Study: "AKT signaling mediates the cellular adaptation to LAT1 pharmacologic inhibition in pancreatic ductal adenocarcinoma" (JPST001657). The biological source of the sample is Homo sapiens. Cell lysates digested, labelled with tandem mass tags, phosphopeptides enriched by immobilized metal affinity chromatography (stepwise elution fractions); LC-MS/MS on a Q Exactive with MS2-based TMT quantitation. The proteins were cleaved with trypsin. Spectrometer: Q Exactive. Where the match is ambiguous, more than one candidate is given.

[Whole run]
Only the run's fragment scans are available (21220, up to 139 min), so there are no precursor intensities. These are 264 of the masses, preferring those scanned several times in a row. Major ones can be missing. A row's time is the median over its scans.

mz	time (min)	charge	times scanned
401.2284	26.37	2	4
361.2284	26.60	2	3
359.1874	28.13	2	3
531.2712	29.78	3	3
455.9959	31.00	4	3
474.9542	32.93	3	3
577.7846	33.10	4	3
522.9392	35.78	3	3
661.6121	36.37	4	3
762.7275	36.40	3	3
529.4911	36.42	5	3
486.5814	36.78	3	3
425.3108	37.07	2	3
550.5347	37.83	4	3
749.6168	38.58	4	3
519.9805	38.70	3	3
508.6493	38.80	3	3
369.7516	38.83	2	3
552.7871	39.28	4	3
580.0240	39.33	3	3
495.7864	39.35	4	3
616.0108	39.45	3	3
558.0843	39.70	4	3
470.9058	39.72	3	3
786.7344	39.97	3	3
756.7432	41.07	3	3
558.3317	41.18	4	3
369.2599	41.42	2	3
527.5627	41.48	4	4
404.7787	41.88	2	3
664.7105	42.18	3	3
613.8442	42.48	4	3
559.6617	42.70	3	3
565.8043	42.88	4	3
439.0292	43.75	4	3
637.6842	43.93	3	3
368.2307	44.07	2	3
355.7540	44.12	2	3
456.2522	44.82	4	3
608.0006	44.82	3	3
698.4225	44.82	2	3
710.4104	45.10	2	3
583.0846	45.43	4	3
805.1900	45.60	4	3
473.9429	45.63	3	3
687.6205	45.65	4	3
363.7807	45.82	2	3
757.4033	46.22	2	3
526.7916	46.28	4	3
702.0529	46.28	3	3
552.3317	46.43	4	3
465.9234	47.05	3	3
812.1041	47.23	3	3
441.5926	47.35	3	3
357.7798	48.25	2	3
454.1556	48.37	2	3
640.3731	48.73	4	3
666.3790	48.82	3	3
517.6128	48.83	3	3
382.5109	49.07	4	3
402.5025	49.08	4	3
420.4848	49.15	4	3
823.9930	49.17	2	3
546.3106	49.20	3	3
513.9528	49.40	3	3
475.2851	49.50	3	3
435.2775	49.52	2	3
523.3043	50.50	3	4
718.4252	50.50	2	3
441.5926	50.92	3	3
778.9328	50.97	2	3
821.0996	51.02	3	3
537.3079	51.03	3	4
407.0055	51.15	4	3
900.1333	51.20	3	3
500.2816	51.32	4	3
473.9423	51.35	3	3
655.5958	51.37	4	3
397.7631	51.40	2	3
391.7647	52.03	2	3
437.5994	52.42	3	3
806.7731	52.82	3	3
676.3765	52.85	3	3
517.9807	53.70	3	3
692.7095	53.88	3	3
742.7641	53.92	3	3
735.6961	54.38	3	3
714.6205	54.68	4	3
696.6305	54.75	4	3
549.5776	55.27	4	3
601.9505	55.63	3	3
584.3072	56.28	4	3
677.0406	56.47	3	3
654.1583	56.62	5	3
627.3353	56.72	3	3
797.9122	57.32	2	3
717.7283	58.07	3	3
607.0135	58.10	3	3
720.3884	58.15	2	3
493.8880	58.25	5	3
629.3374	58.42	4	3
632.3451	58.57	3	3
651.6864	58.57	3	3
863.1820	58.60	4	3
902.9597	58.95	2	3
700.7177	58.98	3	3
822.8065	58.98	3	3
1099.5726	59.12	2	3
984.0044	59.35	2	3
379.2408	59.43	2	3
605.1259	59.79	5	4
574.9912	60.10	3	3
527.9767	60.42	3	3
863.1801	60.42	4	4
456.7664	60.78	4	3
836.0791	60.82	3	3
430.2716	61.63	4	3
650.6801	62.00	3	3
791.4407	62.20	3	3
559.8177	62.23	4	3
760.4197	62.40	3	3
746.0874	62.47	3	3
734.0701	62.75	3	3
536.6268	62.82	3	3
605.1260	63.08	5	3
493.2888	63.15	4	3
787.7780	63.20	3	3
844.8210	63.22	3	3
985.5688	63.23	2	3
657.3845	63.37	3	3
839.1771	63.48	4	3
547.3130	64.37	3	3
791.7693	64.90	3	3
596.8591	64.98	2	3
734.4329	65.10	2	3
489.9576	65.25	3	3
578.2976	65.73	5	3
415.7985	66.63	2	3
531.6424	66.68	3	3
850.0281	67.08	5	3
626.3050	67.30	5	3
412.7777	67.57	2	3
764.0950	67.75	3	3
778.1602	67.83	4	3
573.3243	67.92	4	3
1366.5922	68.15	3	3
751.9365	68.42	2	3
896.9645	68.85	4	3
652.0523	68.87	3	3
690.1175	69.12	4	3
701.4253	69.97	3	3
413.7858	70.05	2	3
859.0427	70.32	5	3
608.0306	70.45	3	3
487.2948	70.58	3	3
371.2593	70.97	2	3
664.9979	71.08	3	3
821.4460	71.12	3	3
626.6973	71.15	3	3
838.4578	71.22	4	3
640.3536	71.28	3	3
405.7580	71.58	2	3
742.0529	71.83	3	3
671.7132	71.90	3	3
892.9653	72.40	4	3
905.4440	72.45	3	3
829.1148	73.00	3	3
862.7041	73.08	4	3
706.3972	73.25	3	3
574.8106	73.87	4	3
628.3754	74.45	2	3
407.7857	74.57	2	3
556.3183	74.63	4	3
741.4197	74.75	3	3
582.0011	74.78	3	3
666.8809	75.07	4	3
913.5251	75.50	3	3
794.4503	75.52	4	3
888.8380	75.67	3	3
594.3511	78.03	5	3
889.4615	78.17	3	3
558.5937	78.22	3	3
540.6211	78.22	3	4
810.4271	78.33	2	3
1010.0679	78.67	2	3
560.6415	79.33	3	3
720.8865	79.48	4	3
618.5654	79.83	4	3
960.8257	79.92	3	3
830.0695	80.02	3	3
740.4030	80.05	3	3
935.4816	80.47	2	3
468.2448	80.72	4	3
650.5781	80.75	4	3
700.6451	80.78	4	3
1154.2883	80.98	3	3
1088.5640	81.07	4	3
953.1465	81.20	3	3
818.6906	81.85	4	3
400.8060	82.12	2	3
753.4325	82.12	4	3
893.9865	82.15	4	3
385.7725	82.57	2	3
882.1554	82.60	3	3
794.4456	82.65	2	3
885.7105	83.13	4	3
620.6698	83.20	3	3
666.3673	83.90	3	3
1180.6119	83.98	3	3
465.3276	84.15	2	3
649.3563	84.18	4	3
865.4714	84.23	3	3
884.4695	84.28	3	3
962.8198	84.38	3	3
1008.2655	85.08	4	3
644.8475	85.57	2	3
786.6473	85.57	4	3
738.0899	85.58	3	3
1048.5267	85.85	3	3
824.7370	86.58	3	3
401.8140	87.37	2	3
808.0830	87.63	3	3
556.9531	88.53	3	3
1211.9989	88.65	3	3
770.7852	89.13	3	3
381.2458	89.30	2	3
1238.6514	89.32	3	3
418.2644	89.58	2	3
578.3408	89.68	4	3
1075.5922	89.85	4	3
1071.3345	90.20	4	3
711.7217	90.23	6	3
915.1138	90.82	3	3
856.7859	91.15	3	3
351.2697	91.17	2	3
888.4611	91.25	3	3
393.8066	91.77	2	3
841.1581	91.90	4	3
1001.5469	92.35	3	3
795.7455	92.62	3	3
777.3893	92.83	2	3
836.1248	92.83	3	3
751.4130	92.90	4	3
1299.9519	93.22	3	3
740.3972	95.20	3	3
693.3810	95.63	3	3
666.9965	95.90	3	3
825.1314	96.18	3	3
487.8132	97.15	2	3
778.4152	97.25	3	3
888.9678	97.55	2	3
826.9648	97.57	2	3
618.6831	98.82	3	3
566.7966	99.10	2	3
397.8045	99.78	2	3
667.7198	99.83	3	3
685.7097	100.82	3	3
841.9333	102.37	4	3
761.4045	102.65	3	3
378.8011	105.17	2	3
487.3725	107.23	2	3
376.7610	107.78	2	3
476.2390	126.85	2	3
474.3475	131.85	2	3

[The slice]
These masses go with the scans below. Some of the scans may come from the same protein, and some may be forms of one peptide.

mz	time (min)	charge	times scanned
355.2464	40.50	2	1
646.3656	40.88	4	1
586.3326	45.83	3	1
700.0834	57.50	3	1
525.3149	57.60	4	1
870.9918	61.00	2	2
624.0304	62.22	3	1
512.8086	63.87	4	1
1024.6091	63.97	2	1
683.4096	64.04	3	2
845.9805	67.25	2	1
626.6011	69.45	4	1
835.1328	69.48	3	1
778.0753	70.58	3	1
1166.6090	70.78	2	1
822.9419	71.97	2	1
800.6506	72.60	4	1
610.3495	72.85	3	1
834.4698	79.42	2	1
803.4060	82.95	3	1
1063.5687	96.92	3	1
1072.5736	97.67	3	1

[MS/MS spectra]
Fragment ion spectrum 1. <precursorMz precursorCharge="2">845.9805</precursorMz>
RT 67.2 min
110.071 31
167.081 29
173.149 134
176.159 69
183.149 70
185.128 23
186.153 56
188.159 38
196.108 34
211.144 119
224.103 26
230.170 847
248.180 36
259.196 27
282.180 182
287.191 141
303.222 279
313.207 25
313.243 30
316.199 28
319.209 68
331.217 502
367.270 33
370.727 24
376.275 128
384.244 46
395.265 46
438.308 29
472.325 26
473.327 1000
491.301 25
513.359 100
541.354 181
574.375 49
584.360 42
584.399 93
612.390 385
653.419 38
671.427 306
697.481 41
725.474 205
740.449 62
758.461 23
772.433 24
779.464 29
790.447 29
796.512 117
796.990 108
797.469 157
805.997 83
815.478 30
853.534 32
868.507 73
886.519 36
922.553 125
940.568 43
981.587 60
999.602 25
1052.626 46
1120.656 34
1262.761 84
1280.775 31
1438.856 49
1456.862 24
Matched peaks:
* 376.275 = y1 +K(+229.16)
* 473.327 = y2 +P
* 574.375 = y3 +T
* 671.427 = y4 +P
* 331.217 = b1 +(+229.16)-T
* 541.354 = b3 +PL
* 612.390 = b4 +A
* 725.474 = b5 +L
* 796.512 = b6 +A
* 853.534 = b7 +G
* 653.419 = y4-H2O
* 740.449 = y5-H3PO4
* 797.469 = y6-H3PO4
* 868.507 = y7-H3PO4
* 981.587 = y8-H3PO4
* 491.301 = y8-H3PO4++
* 1052.626 = y9-H3PO4
* 1262.761 = y11-H3PO4
* 922.553 = b8-H3PO4
* 1120.656 = b10-H3PO4
* 303.222 = a1
* 513.359 = a3
* 584.399 = a4
* 697.481 = a5
* 796.990 = precursor-H3PO4++
* 183.149 = int(PL-CO)
* 185.128 = int(LA)
* 211.144 = int(PL)
* 282.180 = int(PLA)
* 395.265 = int(PLAL)
* 230.170 = tag ion
Match: (+229.16)-TPLALAGS(+79.97)PTPK(+229.16)
Assignment confidence: 99%
Source protein: Protein Wiz (WIZ, O95785)

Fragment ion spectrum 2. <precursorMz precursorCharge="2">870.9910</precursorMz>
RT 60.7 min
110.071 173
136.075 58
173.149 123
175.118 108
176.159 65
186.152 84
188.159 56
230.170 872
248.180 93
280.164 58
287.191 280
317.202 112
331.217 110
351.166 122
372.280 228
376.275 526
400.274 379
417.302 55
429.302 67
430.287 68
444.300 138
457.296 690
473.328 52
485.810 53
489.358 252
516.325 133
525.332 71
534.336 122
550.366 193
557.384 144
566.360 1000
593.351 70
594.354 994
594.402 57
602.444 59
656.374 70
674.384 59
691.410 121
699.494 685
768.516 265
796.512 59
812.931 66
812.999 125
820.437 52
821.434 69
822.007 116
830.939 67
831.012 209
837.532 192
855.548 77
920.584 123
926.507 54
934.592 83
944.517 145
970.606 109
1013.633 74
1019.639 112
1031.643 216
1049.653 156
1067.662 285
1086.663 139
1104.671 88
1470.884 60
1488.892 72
Matched peaks:
* 376.275 = y1 +K(+229.16)
* 489.358 = y2 +L
* 602.444 = y3 +L
* 699.494 = y4 +P
* 287.191 = b1 +(+229.16)-G
* 400.274 = b2 +L
* 457.296 = b3 +G
* 594.354 = b4 +H
* 691.410 = b5 +P
* 768.516 = y5-H3PO4
* 855.548 = y6-H3PO4
* 1049.653 = y8-H3PO4
* 525.332 = y8-H3PO4++
* 944.517 = b8-H3PO4
* 372.280 = a2
* 429.302 = a3
* 566.360 = a4
* 822.007 = precursor-H3PO4++
* 110.071 = immonium H
* 230.170 = tag ion
Match: (+229.16)-GLGHPPSS(+79.97)PLLK(+229.16)
Assignment confidence: 95%
Source protein: Protein Wiz (WIZ, O95785)

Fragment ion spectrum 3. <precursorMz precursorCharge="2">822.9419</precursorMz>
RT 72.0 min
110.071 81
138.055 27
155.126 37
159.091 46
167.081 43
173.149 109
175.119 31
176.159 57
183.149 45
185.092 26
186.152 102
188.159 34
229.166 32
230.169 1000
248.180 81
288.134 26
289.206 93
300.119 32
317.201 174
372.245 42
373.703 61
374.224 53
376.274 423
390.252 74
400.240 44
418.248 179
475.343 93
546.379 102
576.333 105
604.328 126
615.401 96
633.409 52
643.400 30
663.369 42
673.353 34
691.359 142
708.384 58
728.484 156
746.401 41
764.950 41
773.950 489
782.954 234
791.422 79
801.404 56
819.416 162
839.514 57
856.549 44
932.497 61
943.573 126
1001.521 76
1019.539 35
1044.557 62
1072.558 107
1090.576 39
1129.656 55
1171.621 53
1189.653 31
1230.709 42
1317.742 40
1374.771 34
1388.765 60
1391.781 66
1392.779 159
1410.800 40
Matched peaks:
* 376.274 = y1 +K(+229.16)
* 475.343 = y2 +V
* 546.379 = y3 +A
* 317.201 = b1 +(+229.16)-S
* 418.248 = b2 +T
* 604.328 = b3 +W
* 691.359 = b4 +S
* 819.416 = b5 +Q
* 932.497 = b6 +L
* 615.401 = y4-H3PO4
* 728.484 = y5-H3PO4
* 856.549 = y6-H3PO4
* 943.573 = y7-H3PO4
* 1129.656 = y8-H3PO4
* 1230.709 = y9-H3PO4
* 400.240 = b2-H2O
* 673.353 = b4-H2O
* 801.404 = b5-H2O
* 1001.521 = b7-H3PO4
* 1072.558 = b8-H3PO4
* 1171.621 = b9-H3PO4
* 289.206 = a1
* 390.252 = a2
* 576.333 = a3
* 663.369 = a4
* 791.422 = a5
* 773.950 = precursor-H3PO4++
* 288.134 = int(TW)
* 159.091 = immonium W
* 230.169 = tag ion
Match: (+229.16)-STWSQLS(+79.97)AVK(+229.16)
Assignment confidence: 99%
Source protein: Rho guanine nucleotide exchange factor 26 (ARHGEF26, Q96DR7)

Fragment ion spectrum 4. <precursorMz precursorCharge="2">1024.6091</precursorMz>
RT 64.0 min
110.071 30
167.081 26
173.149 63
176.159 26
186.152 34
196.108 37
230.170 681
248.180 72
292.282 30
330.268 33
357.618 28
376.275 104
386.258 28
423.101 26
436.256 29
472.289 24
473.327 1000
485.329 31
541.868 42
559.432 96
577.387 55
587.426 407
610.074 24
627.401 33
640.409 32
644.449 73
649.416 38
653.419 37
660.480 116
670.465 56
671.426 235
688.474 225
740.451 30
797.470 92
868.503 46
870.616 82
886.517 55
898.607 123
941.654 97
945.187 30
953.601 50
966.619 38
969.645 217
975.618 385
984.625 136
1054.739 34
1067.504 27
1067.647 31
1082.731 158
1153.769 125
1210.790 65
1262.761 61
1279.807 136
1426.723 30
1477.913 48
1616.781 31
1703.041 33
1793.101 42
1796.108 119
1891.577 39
Compared with scan 1, this peptide measures about 357.26 Da heavier. Recurring here: that scan's y1, y2 and y4. Shifted by that mass: scan 1's b1 to 688.474 (b2 here), b3 to 898.607 (b4 here), b4 to 969.645 (b5 here), b5 to 1082.731 (b6 here), b6 to 1153.769 (b7 here).
Matched peaks:
* 376.275 = y1 +K(+229.16)
* 473.327 = y2 +P
* 671.426 = y4 +PT
* 587.426 = b1 +(+229.16)-K(+229.16)
* 688.474 = b2 +T
* 898.607 = b4 +PL
* 969.645 = b5 +A
* 1082.731 = b6 +L
* 541.868 = b6++
* 1153.769 = b7 +A
* 577.387 = b7++
* 1210.790 = b8 +G
* 653.419 = y4-H2O
* 740.451 = y5-H3PO4
* 797.470 = y6-H3PO4
* 868.503 = y7-H3PO4
* 1262.761 = y11-H3PO4
* 670.465 = b2-H2O
* 1279.807 = b9-H3PO4
* 640.409 = b9-H3PO4++
* 1477.913 = b11-H3PO4
* 559.432 = a1
* 660.480 = a2
* 870.616 = a4
* 941.654 = a5
* 1054.739 = a6
* 975.618 = precursor-H3PO4++
* 230.170 = tag ion
Match: (+229.16)-K(+229.16)TPLALAGS(+79.97)PTPK(+229.16)
Assignment confidence: 99%
Source protein: Protein Wiz (WIZ, O95785)

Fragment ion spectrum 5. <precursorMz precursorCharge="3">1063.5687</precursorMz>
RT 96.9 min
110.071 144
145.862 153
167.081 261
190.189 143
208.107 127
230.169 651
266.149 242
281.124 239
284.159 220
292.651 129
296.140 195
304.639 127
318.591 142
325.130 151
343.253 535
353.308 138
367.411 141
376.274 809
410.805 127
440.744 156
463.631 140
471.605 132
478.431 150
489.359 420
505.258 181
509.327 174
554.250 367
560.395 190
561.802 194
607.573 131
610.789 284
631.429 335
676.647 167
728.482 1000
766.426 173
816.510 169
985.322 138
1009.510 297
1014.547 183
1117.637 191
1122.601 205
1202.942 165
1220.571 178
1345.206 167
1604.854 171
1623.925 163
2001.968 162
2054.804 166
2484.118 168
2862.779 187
Matched peaks:
* 376.274 = y1 +K(+229.16)
* 489.359 = y2 +L
* 560.395 = y3 +A
* 631.429 = y4 +A
* 728.482 = y5 +P
* 1117.637 = y9
* 343.253 = b1 +(+229.16)-L
* 1220.571 = b8
* 509.327 = b3-H3PO4
* 766.426 = b5-H3PO4
* 1009.510 = b7-H3PO4
* 1122.601 = b8-H3PO4
* 266.149 = int(PSV-H2O)
* 284.159 = int(PSV)
* 230.169 = tag ion
Match: (+229.16)-LPS(+79.97)QENELLENPSVVLSTNSPAALK(+229.16)
Assignment confidence: 90%
Source protein: Rho guanine nucleotide exchange factor 26 (ARHGEF26, Q96DR7)

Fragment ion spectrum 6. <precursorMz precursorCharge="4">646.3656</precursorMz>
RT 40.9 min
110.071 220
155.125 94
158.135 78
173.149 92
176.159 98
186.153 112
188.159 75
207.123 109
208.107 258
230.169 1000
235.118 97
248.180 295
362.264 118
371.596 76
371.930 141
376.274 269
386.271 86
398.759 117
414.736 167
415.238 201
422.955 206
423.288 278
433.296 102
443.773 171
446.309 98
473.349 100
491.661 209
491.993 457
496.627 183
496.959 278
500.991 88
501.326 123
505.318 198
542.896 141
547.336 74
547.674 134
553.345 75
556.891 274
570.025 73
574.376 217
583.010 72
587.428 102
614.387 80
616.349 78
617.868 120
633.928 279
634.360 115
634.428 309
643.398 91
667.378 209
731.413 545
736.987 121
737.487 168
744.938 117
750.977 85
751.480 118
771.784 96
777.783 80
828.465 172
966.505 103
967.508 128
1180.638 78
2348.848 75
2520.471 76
Matched peaks:
* 376.274 = y1 +K(+229.16)
* 505.318 = y2 +E
* 634.360 = y3 +E
* 731.413 = y4 +P
* 828.465 = y5 +P
* 414.736 = y5++
* 587.428 = b1 +(+229.16)-K(+229.16)
* 556.891 = b4++ +K(+229.16)PA
* 371.596 = b4+++
* 633.928 = b6++ +PG
* 422.955 = b6+++
* 750.977 = b8++ +PH
* 500.991 = b8+++
* 616.349 = y3-H2O
* 110.071 = immonium H
* 230.169 = tag ion
* 423.288 = b6+++ isotope
* 501.326 = b8+++ isotope
* 634.428 = b6++ isotope
* 751.480 = b8++ isotope
Match: (+229.16)-K(+229.16)K(+229.16)PAPGPHSS(+79.97)PPEEK(+229.16)
Assignment confidence: 85%
Other contenders: (+229.16)-K(+229.16)K(+229.16)PAPGPHS(+79.97)SPPEEK(+229.16) 10%
The peaks do not settle the modification site.
Source protein: Paired amphipathic helix protein Sin3b (SIN3B, O75182)

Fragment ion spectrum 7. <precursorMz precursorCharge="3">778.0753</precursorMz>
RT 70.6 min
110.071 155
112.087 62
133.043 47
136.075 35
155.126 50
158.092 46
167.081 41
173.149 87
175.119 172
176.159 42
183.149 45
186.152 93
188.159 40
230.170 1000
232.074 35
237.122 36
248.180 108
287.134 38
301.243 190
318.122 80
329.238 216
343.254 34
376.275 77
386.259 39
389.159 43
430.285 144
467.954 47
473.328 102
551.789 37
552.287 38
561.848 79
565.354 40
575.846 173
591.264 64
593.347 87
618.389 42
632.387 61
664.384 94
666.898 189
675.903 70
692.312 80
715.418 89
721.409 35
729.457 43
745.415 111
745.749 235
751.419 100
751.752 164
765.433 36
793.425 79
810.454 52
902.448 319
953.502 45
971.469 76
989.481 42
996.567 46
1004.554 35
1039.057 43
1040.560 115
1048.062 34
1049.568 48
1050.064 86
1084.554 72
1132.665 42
Matched peaks:
* 175.119 = y1 +R
* 591.264 = y5
* 692.312 = y6 +T
* 902.448 = y8 +PL
* 329.238 = b1 +(+229.16)-V
* 430.285 = b2 +T
* 593.347 = b3 +Y
* 664.384 = b4 +A
* 793.425 = b5 +E
* 575.846 = b6++ +K(+229.16)
* 632.387 = b7++ +L
* 158.092 = y1-NH3
* 318.122 = y2-NH3
* 389.159 = y3-NH3
* 971.469 = y9-H3PO4
* 1084.554 = y10-H3PO4
* 721.409 = y11-H3PO4++
* 953.502 = y15-H3PO4++
* 1132.665 = b6-H2O
* 666.898 = b8-H3PO4++
* 715.418 = b9-H3PO4++
* 301.243 = a1
* 565.354 = a3
* 765.433 = a5
* 745.415 = precursor-H3PO4+++
* 232.074 = int(AC(+57.02))
* 287.134 = int(TGQ)
* 112.087 = immonium R-NH3
* 133.043 = immonium C(cam)
* 136.075 = immonium Y
* 230.170 = tag ion
* 745.749 = precursor-H3PO4+++ isotope
Match: (+229.16)-VTYAEK(+229.16)LS(+79.97)PLTGQAC(+57.02)R
Assignment confidence: 99%
Source protein: A-kinase anchor protein 11 (AKAP11, Q9UKA4)

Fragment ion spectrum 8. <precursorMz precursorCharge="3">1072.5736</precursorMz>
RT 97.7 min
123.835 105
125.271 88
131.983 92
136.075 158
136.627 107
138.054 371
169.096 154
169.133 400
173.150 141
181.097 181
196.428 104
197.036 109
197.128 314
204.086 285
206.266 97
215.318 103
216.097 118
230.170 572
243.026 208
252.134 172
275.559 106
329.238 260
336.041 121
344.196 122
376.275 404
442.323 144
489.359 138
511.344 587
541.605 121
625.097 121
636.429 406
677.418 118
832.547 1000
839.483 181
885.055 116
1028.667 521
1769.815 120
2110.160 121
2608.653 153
Matched peaks:
* 376.275 = y1 +K(+229.16)
* 489.359 = y2 +L
* 636.429 = y3 +F
* 832.547 = y5 +PV
* 1028.667 = y7 +PV
* 329.238 = b1 +(+229.16)-V
* 442.323 = b2 +I
* 511.344 = b3-H3PO4
* 839.483 = b7-H3PO4
* 169.133 = int(PV-CO)
* 197.128 = int(PV)
* 216.097 = int(SQ)
* 344.196 = int(PVF)
* 136.075 = immonium Y
* 230.170 = tag ion
Match: (+229.16)-VIS(+79.97)PSSGYSSQSNTPTALTPVPVFLK(+229.16)
Assignment confidence: 80%
Other contenders: another sequence or form 20%
Source protein: Isoform 2 of NHS-like protein 1 (NHSL1, Q5SYE7-2) (or a close relative), if the peptide is right

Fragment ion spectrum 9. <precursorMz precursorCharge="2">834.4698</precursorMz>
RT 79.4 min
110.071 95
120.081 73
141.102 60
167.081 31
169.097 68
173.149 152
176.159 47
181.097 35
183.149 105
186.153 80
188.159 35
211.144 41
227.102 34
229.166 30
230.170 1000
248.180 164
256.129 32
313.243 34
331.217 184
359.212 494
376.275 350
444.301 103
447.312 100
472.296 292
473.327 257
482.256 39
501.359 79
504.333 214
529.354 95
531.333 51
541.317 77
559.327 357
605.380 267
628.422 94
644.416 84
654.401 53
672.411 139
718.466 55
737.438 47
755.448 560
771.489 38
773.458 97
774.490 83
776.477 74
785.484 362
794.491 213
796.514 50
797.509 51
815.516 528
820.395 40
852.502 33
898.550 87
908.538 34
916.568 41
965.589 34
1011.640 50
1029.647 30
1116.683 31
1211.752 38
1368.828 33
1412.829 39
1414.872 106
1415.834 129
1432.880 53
Matched peaks:
* 376.275 = y1 +K(+229.16)
* 447.312 = y2 +A
* 504.333 = y3 +G
* 605.380 = y4 +T
* 718.466 = y5 +I
* 815.516 = y6 +P
* 359.212 = b1 +(+229.16)-E
* 472.296 = b2 +L
* 559.327 = b3 +S
* 672.411 = b4 +L
* 797.509 = y6-H2O
* 898.550 = y7-H3PO4
* 1011.640 = y8-H3PO4
* 1211.752 = y10-H3PO4
* 541.317 = b3-H2O
* 654.401 = b4-H2O
* 755.448 = b5-H3PO4
* 852.502 = b6-H3PO4
* 965.589 = b7-H3PO4
* 331.217 = a1
* 444.301 = a2
* 531.333 = a3
* 644.416 = a4
* 785.484 = precursor-H3PO4++
* 183.149 = int(PI-CO)
* 211.144 = int(PI)
* 230.170 = tag ion
Match: (+229.16)-ELSLT(+79.97)PITGAK(+229.16)
Assignment confidence: 99%
Source protein: Protein Wiz (WIZ, O95785)

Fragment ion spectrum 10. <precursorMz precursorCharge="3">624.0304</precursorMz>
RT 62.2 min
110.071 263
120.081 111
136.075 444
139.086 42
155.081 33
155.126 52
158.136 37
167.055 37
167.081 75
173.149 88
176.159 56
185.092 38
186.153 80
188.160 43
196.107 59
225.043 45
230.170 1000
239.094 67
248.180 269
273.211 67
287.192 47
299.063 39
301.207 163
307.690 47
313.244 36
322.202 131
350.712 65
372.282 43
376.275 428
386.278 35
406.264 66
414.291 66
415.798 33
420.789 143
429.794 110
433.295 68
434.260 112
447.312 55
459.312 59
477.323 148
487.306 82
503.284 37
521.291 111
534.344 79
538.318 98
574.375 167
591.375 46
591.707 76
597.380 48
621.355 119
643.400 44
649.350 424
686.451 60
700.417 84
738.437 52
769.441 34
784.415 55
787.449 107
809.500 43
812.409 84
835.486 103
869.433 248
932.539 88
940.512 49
Matched peaks:
* 376.275 = y1 +K(+229.16)
* 447.312 = y2 +A
* 534.344 = y3 +S
* 738.437 = y5 +GF
* 835.486 = y6 +P
* 932.539 = y7 +P
* 301.207 = b1 +(+229.16)-A
* 414.291 = b2 +I
* 386.278 = b3++ +K(+229.16)
* 420.789 = b4-H3PO4++
* 273.211 = a1
* 591.375 = precursor-H3PO4+++
* 120.081 = immonium F
* 230.170 = tag ion
* 591.707 = precursor-H3PO4+++ isotope
Match: (+229.16)-AIK(+229.16)S(+79.97)PPGFSAK(+229.16)
Assignment confidence: 99%
Source protein: Protein Wiz (WIZ, O95785)

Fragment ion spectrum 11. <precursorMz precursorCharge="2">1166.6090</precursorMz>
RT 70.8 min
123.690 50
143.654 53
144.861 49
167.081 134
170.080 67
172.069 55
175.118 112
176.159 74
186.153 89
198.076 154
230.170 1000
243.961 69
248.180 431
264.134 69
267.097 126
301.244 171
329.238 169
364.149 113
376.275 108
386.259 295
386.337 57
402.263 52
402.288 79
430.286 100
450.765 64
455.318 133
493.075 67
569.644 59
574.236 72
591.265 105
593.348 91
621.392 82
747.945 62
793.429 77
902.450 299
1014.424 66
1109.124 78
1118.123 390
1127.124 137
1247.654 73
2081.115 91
The same neutral mass as scan 7, at another charge and at about the same time. Recurring here: scan 7's b1, b2, b3, b5, y1, y5 and y8.
Matched peaks:
* 175.118 = y1 +R
* 591.265 = y5
* 902.450 = y8 +PLT
* 329.238 = b1 +(+229.16)-V
* 430.286 = b2 +T
* 593.348 = b3 +Y
* 793.429 = b5 +AE
* 574.236 = y5-NH3
* 301.244 = a1
* 402.288 = a2
* 364.149 = int(YAE)
* 230.170 = tag ion
Match: (+229.16)-VTYAEK(+229.16)LS(+79.97)PLTGQAC(+57.02)R
Assignment confidence: 90%
Source protein: A-kinase anchor protein 11 (AKAP11, Q9UKA4)

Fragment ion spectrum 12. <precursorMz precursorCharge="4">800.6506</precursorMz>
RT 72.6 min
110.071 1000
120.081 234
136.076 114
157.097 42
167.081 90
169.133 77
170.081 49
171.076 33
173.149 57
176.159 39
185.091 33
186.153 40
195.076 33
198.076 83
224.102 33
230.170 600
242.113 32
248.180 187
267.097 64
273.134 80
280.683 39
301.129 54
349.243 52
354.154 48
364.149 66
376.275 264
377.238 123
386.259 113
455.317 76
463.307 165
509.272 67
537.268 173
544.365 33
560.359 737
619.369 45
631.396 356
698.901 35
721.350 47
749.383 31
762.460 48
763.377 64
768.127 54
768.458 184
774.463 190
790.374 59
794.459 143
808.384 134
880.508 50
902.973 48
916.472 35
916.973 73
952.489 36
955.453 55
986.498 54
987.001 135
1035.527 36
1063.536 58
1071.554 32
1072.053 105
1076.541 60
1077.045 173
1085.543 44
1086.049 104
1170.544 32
Matched peaks:
* 376.275 = y1 +K(+229.16)
* 463.307 = y2 +S
* 560.359 = y3 +P
* 280.683 = y3++
* 631.396 = y4 +A
* 794.459 = y5 +Y
* 377.238 = b1 +(+229.16)-F
* 537.268 = b2 +C(+57.02)
* 721.350 = b4 +PS
* 808.384 = b5 +S
* 955.453 = b6 +F
* 1170.544 = b8 +QS
* 916.472 = b14++
* 790.374 = b5-H2O
* 986.498 = b16-H3PO4++
* 1085.543 = b18-H3PO4++
* 349.243 = a1
* 509.272 = a2
* 157.097 = int(PS-CO)
* 167.081 = int(PS-H2O)
* 185.091 = int(PS)
* 273.134 = int(HY-CO)
* 301.129 = int(HY)
* 110.071 = immonium H
* 120.081 = immonium F
* 136.076 = immonium Y
* 230.170 = tag ion
* 916.973 = b14++ isotope
* 987.001 = b16-H3PO4++ isotope
* 1086.049 = b18-H3PO4++ isotope
Match: (+229.16)-FC(+57.02)PSSFQSPTRPPLAS(+79.97)PTHYAPSK(+229.16) as its M+1 isotope
Assignment confidence: 85%
Other contenders: (+229.16)-FC(+57.02)PSSFQSPT(+79.97)RPPLASPTHYAPSK(+229.16) as its M+1 isotope 5%
The peaks do not settle the modification site.
Source protein: 5'-AMP-activated protein kinase subunit gamma-2 (PRKAG2, Q9UGJ0)

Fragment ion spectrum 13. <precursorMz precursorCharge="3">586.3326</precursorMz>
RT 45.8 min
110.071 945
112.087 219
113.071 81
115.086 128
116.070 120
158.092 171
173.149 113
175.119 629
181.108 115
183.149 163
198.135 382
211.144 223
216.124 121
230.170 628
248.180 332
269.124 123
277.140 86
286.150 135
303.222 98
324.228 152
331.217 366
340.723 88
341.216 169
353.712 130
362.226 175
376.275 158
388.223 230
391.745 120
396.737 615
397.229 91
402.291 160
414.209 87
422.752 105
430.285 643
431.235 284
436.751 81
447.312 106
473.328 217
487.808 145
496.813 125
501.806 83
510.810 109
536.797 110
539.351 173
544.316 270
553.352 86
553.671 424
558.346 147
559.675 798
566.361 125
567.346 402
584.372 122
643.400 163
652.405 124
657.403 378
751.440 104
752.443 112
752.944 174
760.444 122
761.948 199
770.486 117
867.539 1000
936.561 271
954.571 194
Matched peaks:
* 175.119 = y1 +R
* 431.235 = y4 +GAQ
* 216.124 = y4++
* 544.316 = y5 +L
* 657.403 = y6 +L
* 770.486 = y7 +L
* 867.539 = y8 +P
* 331.217 = b1 +(+229.16)-T
* 430.285 = b2 +V
* 567.346 = b3 +H
* 362.226 = b4++ +R
* 158.092 = y1-NH3
* 286.150 = y2-NH3
* 414.209 = y4-NH3
* 936.561 = y9-H3PO4
* 353.712 = b4-NH3++
* 396.737 = b5-H3PO4++
* 501.806 = b7-H3PO4++
* 558.346 = b8-H3PO4++
* 643.400 = b10-H3PO4++
* 303.222 = a1
* 402.291 = a2
* 539.351 = a3
* 553.671 = precursor-H3PO4+++
* 183.149 = int(PL-CO)
* 211.144 = int(PL)
* 324.228 = int(PLL)
* 110.071 = immonium H
* 112.087 = immonium R-NH3
* 230.170 = tag ion
Match: (+229.16)-TVHRS(+79.97)PLLLGAQR
Assignment confidence: 99%
Source protein: Rho guanine nucleotide exchange factor 26 (ARHGEF26, Q96DR7)

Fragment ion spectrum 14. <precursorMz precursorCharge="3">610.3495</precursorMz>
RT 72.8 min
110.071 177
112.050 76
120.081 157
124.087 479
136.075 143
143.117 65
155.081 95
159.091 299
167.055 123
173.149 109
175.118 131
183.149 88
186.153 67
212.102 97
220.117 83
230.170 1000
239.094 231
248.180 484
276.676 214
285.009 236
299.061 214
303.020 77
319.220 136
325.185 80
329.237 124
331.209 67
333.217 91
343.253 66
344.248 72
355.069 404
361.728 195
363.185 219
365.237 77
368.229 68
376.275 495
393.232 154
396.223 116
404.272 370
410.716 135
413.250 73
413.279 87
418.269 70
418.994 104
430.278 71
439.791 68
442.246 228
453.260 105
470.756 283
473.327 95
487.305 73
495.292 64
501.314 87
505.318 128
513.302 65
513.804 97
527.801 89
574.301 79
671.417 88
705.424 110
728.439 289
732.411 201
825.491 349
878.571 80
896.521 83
Matched peaks:
* 175.118 = y1 +R
* 331.209 = y3 +VG
* 430.278 = y4 +V
* 501.314 = y5 +A
* 671.417 = y7 +GL
* 728.439 = y8 +G
* 825.491 = y9 +P
* 413.250 = y9++
* 896.521 = y10 +A
* 410.716 = b5++
* 276.676 = b3-H3PO4++
* 333.217 = b4-H3PO4++
* 361.728 = b5-H3PO4++
* 418.269 = b6-H3PO4++
* 230.170 = tag ion
Match: (+229.16)-RPS(+79.97)LGLAPGGLAVVGR
Assignment confidence: 99%
Source protein: Protein Wiz (WIZ, O95785)

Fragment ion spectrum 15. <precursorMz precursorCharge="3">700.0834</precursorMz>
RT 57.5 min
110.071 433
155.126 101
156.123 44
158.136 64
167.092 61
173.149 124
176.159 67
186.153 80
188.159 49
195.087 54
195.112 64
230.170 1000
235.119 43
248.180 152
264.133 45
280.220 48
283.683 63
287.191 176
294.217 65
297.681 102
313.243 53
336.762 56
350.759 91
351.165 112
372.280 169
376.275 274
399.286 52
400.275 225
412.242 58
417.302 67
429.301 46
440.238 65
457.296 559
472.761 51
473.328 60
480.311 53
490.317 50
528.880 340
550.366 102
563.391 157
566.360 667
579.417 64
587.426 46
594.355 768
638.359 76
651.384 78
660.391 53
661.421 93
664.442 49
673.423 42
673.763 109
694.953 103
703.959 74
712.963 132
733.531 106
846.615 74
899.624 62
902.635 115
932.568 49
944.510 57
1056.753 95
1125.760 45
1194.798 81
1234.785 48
Against scan 2, the neutral mass is about 357.26 Da heavier. Shared peaks include scan 2's b1, b2, b3, b4 and y1. Moved by the same mass: scan 2's y2 to 846.615 (y3 here), y4 to 1056.753 (y5 here).
Matched peaks:
* 376.275 = y1 +K(+229.16)
* 733.531 = y2 +K(+229.16)
* 846.615 = y3 +L
* 1056.753 = y5 +PL
* 528.880 = y5++
* 287.191 = b1 +(+229.16)-G
* 400.275 = b2 +L
* 457.296 = b3 +G
* 594.355 = b4 +H
* 297.681 = b4++
* 563.391 = y6-H3PO4++
* 703.959 = y9-H3PO4++
* 944.510 = b8-H3PO4
* 472.761 = b8-H3PO4++
* 372.280 = a2
* 429.301 = a3
* 566.360 = a4
* 167.092 = int(GH-CO)
* 195.087 = int(GH)
* 195.112 = int(PP)
* 235.119 = int(HP)
* 110.071 = immonium H
* 230.170 = tag ion
Match: (+229.16)-GLGHPPSS(+79.97)PLLK(+229.16)K(+229.16)
Assignment confidence: 98%
Source protein: Protein Wiz (WIZ, O95785)

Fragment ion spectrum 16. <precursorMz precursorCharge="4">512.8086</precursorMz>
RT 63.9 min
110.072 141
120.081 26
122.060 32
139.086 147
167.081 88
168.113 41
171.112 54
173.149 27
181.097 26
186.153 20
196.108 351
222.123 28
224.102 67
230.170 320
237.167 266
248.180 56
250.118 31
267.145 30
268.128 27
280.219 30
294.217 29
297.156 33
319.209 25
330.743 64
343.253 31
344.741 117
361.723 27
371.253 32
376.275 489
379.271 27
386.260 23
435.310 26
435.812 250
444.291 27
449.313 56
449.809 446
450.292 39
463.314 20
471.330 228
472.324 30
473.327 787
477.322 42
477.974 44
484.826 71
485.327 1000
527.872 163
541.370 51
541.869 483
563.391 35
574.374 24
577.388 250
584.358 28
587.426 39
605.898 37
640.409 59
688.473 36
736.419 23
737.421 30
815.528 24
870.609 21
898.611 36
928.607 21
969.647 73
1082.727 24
Same neutral mass as scan 4, at another charge and at about the same time. Shared peaks include that scan's b2, b4, b5, b6, b6++, b7++, y1 and y2.
Matched peaks:
* 376.275 = y1 +K(+229.16)
* 473.327 = y2 +P
* 237.167 = y2++
* 574.374 = y3 +T
* 587.426 = b1 +(+229.16)-K(+229.16)
* 294.217 = b1++
* 688.473 = b2 +T
* 344.741 = b2++
* 898.611 = b4 +PL
* 449.809 = b4++
* 969.647 = b5 +A
* 485.327 = b5++
* 1082.727 = b6 +L
* 541.869 = b6++
* 577.388 = b7++ +A
* 605.898 = b8++ +G
* 640.409 = b9-H3PO4++
* 870.609 = a4
* 230.170 = tag ion
Match: (+229.16)-K(+229.16)TPLALAGS(+79.97)PTPK(+229.16)
Assignment confidence: 99%
Source protein: Protein Wiz (WIZ, O95785)

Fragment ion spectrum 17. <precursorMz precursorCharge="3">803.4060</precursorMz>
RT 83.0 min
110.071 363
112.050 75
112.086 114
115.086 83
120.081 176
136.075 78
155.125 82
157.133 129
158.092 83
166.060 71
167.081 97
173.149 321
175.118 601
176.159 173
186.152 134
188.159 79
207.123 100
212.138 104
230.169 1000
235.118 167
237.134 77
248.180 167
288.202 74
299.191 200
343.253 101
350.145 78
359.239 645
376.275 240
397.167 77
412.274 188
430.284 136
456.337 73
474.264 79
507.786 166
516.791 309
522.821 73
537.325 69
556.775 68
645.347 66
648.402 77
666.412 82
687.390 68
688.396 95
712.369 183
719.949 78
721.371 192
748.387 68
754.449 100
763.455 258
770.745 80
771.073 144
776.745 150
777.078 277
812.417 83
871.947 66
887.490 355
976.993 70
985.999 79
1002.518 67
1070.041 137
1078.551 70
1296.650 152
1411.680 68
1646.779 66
Matched peaks:
* 175.118 = y1 +R
* 288.202 = y2 +I
* 359.239 = y3 +A
* 474.264 = y4 +D
* 688.396 = y6 +TL
* 887.490 = y8 +AQ
* 1002.518 = y9 +D
* 1296.650 = y11 +FF
* 1411.680 = y12 +D
* 397.167 = b1 +(+229.16)-S(+79.97)
* 556.775 = b7++
* 158.092 = y1-NH3
* 412.274 = b2-H3PO4
* 507.786 = b7-H3PO4++
* 712.369 = b10-H3PO4++
* 770.745 = precursor-H3PO4+++
* 350.145 = int(PHD)
* 110.071 = immonium H
* 112.086 = immonium R-NH3
* 120.081 = immonium F
* 230.169 = tag ion
* 771.073 = precursor-H3PO4+++ isotope
Match: (+229.16)-S(+79.97)LPRPHDFFDAQTLDAIR
Assignment confidence: 99%
Source protein: Zinc finger protein AEBP2 (AEBP2, Q6ZN18)

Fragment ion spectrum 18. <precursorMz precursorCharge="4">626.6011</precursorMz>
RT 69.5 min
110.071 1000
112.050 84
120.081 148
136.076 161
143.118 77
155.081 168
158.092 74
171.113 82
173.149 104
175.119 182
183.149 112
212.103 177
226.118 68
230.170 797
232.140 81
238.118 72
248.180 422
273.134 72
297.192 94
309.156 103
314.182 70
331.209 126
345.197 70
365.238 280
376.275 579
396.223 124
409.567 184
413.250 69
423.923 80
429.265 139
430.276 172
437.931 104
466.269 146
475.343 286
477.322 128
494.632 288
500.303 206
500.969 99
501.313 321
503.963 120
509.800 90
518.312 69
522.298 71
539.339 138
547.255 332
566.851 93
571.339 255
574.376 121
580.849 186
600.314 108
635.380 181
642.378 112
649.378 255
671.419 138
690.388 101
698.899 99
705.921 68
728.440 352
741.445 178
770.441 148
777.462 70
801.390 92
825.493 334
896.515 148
Compared with scan 14, the neutral mass is about 674.35 Da heavier. The peaks in common include that scan's y1, y3, y4, y5, y7, y8, y9 and y9++.
Matched peaks:
* 175.119 = y1 +R
* 232.140 = y2 +G
* 331.209 = y3 +V
* 430.276 = y4 +V
* 501.313 = y5 +A
* 671.419 = y7 +GL
* 728.440 = y8 +G
* 825.493 = y9 +P
* 413.250 = y9++
* 345.197 = b1 +(+229.16)-D
* 547.255 = b3 +SD
* 158.092 = y1-NH3
* 314.182 = y3-NH3
* 522.298 = b5-NH3++
* 698.899 = b9-H3PO4++
* 212.103 = int(PGG)
* 226.118 = int(APG)
* 396.223 = int(PGGLA)
* 230.170 = tag ion
Match: (+229.16)-DSDK(+229.16)RPS(+79.97)LGLAPGGLAVVGR
Assignment confidence: 90%
Other contenders: (+229.16)-DS(+79.97)DK(+229.16)RPSLGLAPGGLAVVGR 10%
The peaks do not settle the modification site.
Source protein: Protein Wiz (WIZ, O95785)

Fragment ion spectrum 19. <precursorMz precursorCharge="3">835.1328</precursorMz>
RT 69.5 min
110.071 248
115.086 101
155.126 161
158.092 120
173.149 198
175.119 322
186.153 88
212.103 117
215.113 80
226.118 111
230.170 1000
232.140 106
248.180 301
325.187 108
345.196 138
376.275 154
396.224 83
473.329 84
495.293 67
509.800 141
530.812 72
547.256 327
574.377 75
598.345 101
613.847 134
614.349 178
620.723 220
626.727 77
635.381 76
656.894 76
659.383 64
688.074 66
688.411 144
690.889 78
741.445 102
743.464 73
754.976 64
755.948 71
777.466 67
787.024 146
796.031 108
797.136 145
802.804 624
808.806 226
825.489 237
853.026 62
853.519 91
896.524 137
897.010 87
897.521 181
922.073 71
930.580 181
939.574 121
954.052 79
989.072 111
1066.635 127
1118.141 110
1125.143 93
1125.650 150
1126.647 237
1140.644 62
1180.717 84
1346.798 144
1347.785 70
Same neutral mass as scan 18, at another charge and at about the same time. The peaks in common include scan 18's b1, b3, y1, y2 and y9.
Matched peaks:
* 175.119 = y1 +R
* 232.140 = y2 +G
* 825.489 = y9
* 896.524 = y10 +A
* 1066.635 = y12 +GL
* 345.196 = b1 +(+229.16)-D
* 547.256 = b3 +SD
* 530.812 = b5++ +K(+229.16)R
* 158.092 = y1-NH3
* 215.113 = y2-NH3
* 1140.644 = b6-NH3
* 613.847 = b7-H3PO4++
* 230.170 = tag ion
* 614.349 = b7-H3PO4++ isotope
Match: (+229.16)-DSDK(+229.16)RPS(+79.97)LGLAPGGLAVVGR
Assignment confidence: 90%
Source protein: Protein Wiz (WIZ, O95785)

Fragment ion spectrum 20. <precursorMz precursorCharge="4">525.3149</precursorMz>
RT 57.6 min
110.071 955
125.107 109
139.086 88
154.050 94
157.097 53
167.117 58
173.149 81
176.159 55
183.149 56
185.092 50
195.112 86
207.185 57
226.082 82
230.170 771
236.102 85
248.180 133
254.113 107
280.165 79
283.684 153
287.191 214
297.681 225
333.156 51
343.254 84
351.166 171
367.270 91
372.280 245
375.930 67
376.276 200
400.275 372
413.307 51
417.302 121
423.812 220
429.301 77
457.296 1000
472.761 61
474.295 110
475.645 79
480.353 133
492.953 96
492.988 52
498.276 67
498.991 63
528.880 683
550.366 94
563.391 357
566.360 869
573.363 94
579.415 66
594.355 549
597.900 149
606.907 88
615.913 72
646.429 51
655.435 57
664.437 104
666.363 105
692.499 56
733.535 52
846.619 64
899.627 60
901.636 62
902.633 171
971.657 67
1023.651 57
The same neutral mass as scan 15, at another charge and at about the same time. Recurring here: that scan's b2, b3, b4, b4++, y1, y2, y3 and y5++.
Matched peaks:
* 376.276 = y1 +K(+229.16)
* 733.535 = y2 +K(+229.16)
* 367.270 = y2++
* 846.619 = y3 +L
* 423.812 = y3++
* 480.353 = y4++ +L
* 528.880 = y5++ +P
* 287.191 = b1 +(+229.16)-G
* 400.275 = b2 +L
* 457.296 = b3 +G
* 594.355 = b4 +H
* 297.681 = b4++
* 563.391 = y6-H3PO4++
* 606.907 = y7-H3PO4++
* 655.435 = y8-H3PO4++
* 472.761 = b8-H3PO4++
* 372.280 = a2
* 429.301 = a3
* 566.360 = a4
* 157.097 = int(PS-CO)
* 167.117 = int(PP-CO)
* 185.092 = int(PS)
* 195.112 = int(PP)
* 110.071 = immonium H
* 230.170 = tag ion
Match: (+229.16)-GLGHPPSS(+79.97)PLLK(+229.16)K(+229.16)
Assignment confidence: 95%
Other contenders: (+229.16)-GLGHPPS(+79.97)SPLLK(+229.16)K(+229.16) 5%
The peaks do not settle the modification site.
Source protein: Protein Wiz (WIZ, O95785)

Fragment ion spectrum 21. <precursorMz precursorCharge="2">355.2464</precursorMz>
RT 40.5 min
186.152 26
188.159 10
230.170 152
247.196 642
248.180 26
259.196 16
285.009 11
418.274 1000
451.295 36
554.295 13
Matched peaks: none made
Match: none found

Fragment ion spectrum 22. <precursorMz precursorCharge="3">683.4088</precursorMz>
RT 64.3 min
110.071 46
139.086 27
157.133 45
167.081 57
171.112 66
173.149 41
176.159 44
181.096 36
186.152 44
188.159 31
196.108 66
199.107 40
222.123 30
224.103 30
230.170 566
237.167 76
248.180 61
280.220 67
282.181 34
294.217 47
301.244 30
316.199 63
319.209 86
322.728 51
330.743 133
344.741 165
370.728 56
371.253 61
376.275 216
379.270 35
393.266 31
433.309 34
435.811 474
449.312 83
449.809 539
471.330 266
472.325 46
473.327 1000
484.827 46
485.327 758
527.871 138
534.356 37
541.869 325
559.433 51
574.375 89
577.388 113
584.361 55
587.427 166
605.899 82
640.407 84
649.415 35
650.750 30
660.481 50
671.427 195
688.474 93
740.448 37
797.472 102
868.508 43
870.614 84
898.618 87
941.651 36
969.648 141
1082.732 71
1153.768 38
Same neutral mass as scan 16, in a different charge state and at about the same time. Recurring here: that scan's b6, b6++, b7++, b8++, y1, y2, y2++ and y3.
Matched peaks:
* 376.275 = y1 +K(+229.16)
* 473.327 = y2 +P
* 237.167 = y2++
* 574.375 = y3 +T
* 671.427 = y4 +P
* 587.427 = b1 +(+229.16)-K(+229.16)
* 294.217 = b1++
* 688.474 = b2 +T
* 344.741 = b2++
* 393.266 = b3++ +P
* 898.618 = b4 +L
* 449.809 = b4++
* 969.648 = b5 +A
* 485.327 = b5++
* 1082.732 = b6 +L
* 541.869 = b6++
* 1153.768 = b7 +A
* 577.388 = b7++
* 605.899 = b8++ +G
* 740.448 = y5-H3PO4
* 370.728 = y5-H3PO4++
* 797.472 = y6-H3PO4
* 868.508 = y7-H3PO4
* 640.407 = b9-H3PO4++
* 559.433 = a1
* 660.481 = a2
* 870.614 = a4
* 941.651 = a5
* 650.750 = precursor-H3PO4+++
* 171.112 = int(TP-CO)
* 181.096 = int(TP-H2O)
* 199.107 = int(TP)
* 282.181 = int(PLA)
* 230.170 = tag ion
Match: (+229.16)-K(+229.16)TPLALAGS(+79.97)PTPK(+229.16)
Assignment confidence: 99%
Source protein: Protein Wiz (WIZ, O95785)

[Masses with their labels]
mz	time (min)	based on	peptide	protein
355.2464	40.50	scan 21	no label	-
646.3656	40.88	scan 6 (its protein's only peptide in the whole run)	(+229.16)-K(+229.16)K(+229.16)PAPGPHSS(+79.97)PPEEK(+229.16) (site uncertain)	SIN3B (rests on one peptide)
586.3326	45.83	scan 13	(+229.16)-TVHRS(+79.97)PLLLGAQR	ARHGEF26
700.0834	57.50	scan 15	(+229.16)-GLGHPPSS(+79.97)PLLK(+229.16)K(+229.16)	WIZ
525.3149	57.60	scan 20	(+229.16)-GLGHPPSS(+79.97)PLLK(+229.16)K(+229.16) (site uncertain)	WIZ
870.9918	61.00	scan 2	(+229.16)-GLGHPPSS(+79.97)PLLK(+229.16)	WIZ
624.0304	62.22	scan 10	(+229.16)-AIK(+229.16)S(+79.97)PPGFSAK(+229.16)	WIZ
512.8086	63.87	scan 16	(+229.16)-K(+229.16)TPLALAGS(+79.97)PTPK(+229.16)	WIZ
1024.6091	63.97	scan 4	(+229.16)-K(+229.16)TPLALAGS(+79.97)PTPK(+229.16)	WIZ
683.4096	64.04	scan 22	(+229.16)-K(+229.16)TPLALAGS(+79.97)PTPK(+229.16)	WIZ
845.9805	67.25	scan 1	(+229.16)-TPLALAGS(+79.97)PTPK(+229.16)	WIZ
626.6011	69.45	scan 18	(+229.16)-DSDK(+229.16)RPS(+79.97)LGLAPGGLAVVGR (site uncertain)	WIZ
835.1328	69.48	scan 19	(+229.16)-DSDK(+229.16)RPS(+79.97)LGLAPGGLAVVGR	WIZ
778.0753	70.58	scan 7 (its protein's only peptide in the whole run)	(+229.16)-VTYAEK(+229.16)LS(+79.97)PLTGQAC(+57.02)R	AKAP11 (rests on one peptide)
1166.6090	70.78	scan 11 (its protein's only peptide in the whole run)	(+229.16)-VTYAEK(+229.16)LS(+79.97)PLTGQAC(+57.02)R	AKAP11 (rests on one peptide)
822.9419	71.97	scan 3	(+229.16)-STWSQLS(+79.97)AVK(+229.16)	ARHGEF26
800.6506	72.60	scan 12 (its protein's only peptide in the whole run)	(+229.16)-FC(+57.02)PSSFQSPTRPPLAS(+79.97)PTHYAPSK(+229.16) as its M+1 isotope (site uncertain)	PRKAG2 (rests on one peptide)
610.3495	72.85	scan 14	(+229.16)-RPS(+79.97)LGLAPGGLAVVGR	WIZ
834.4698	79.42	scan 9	(+229.16)-ELSLT(+79.97)PITGAK(+229.16)	WIZ
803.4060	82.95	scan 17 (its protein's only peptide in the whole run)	(+229.16)-S(+79.97)LPRPHDFFDAQTLDAIR	AEBP2 (rests on one peptide)
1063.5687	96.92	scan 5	(+229.16)-LPS(+79.97)QENELLENPSVVLSTNSPAALK(+229.16)	ARHGEF26
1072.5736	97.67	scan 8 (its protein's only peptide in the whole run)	(+229.16)-VIS(+79.97)PSSGYSSQSNTPTALTPVPVFLK(+229.16) (uncertain)	NHSL1 (or a close relative), if the peptide is right (rests on one peptide)

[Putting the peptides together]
- Scans 1, 2, 4, 9, 10, 14, 15, 16, 18, 19, 20 and 22: 8 peptides of Protein Wiz (WIZ, O95785). These scans cover residues 965-1000, 1333-1343 and 1474-1493 of its 1651 residues.
- Scans 3, 5 and 13: 3 peptides of Rho guanine nucleotide exchange factor 26 (ARHGEF26, Q96DR7). These scans cover residues 76-88, 220-244 and 416-425 of its 871 residues.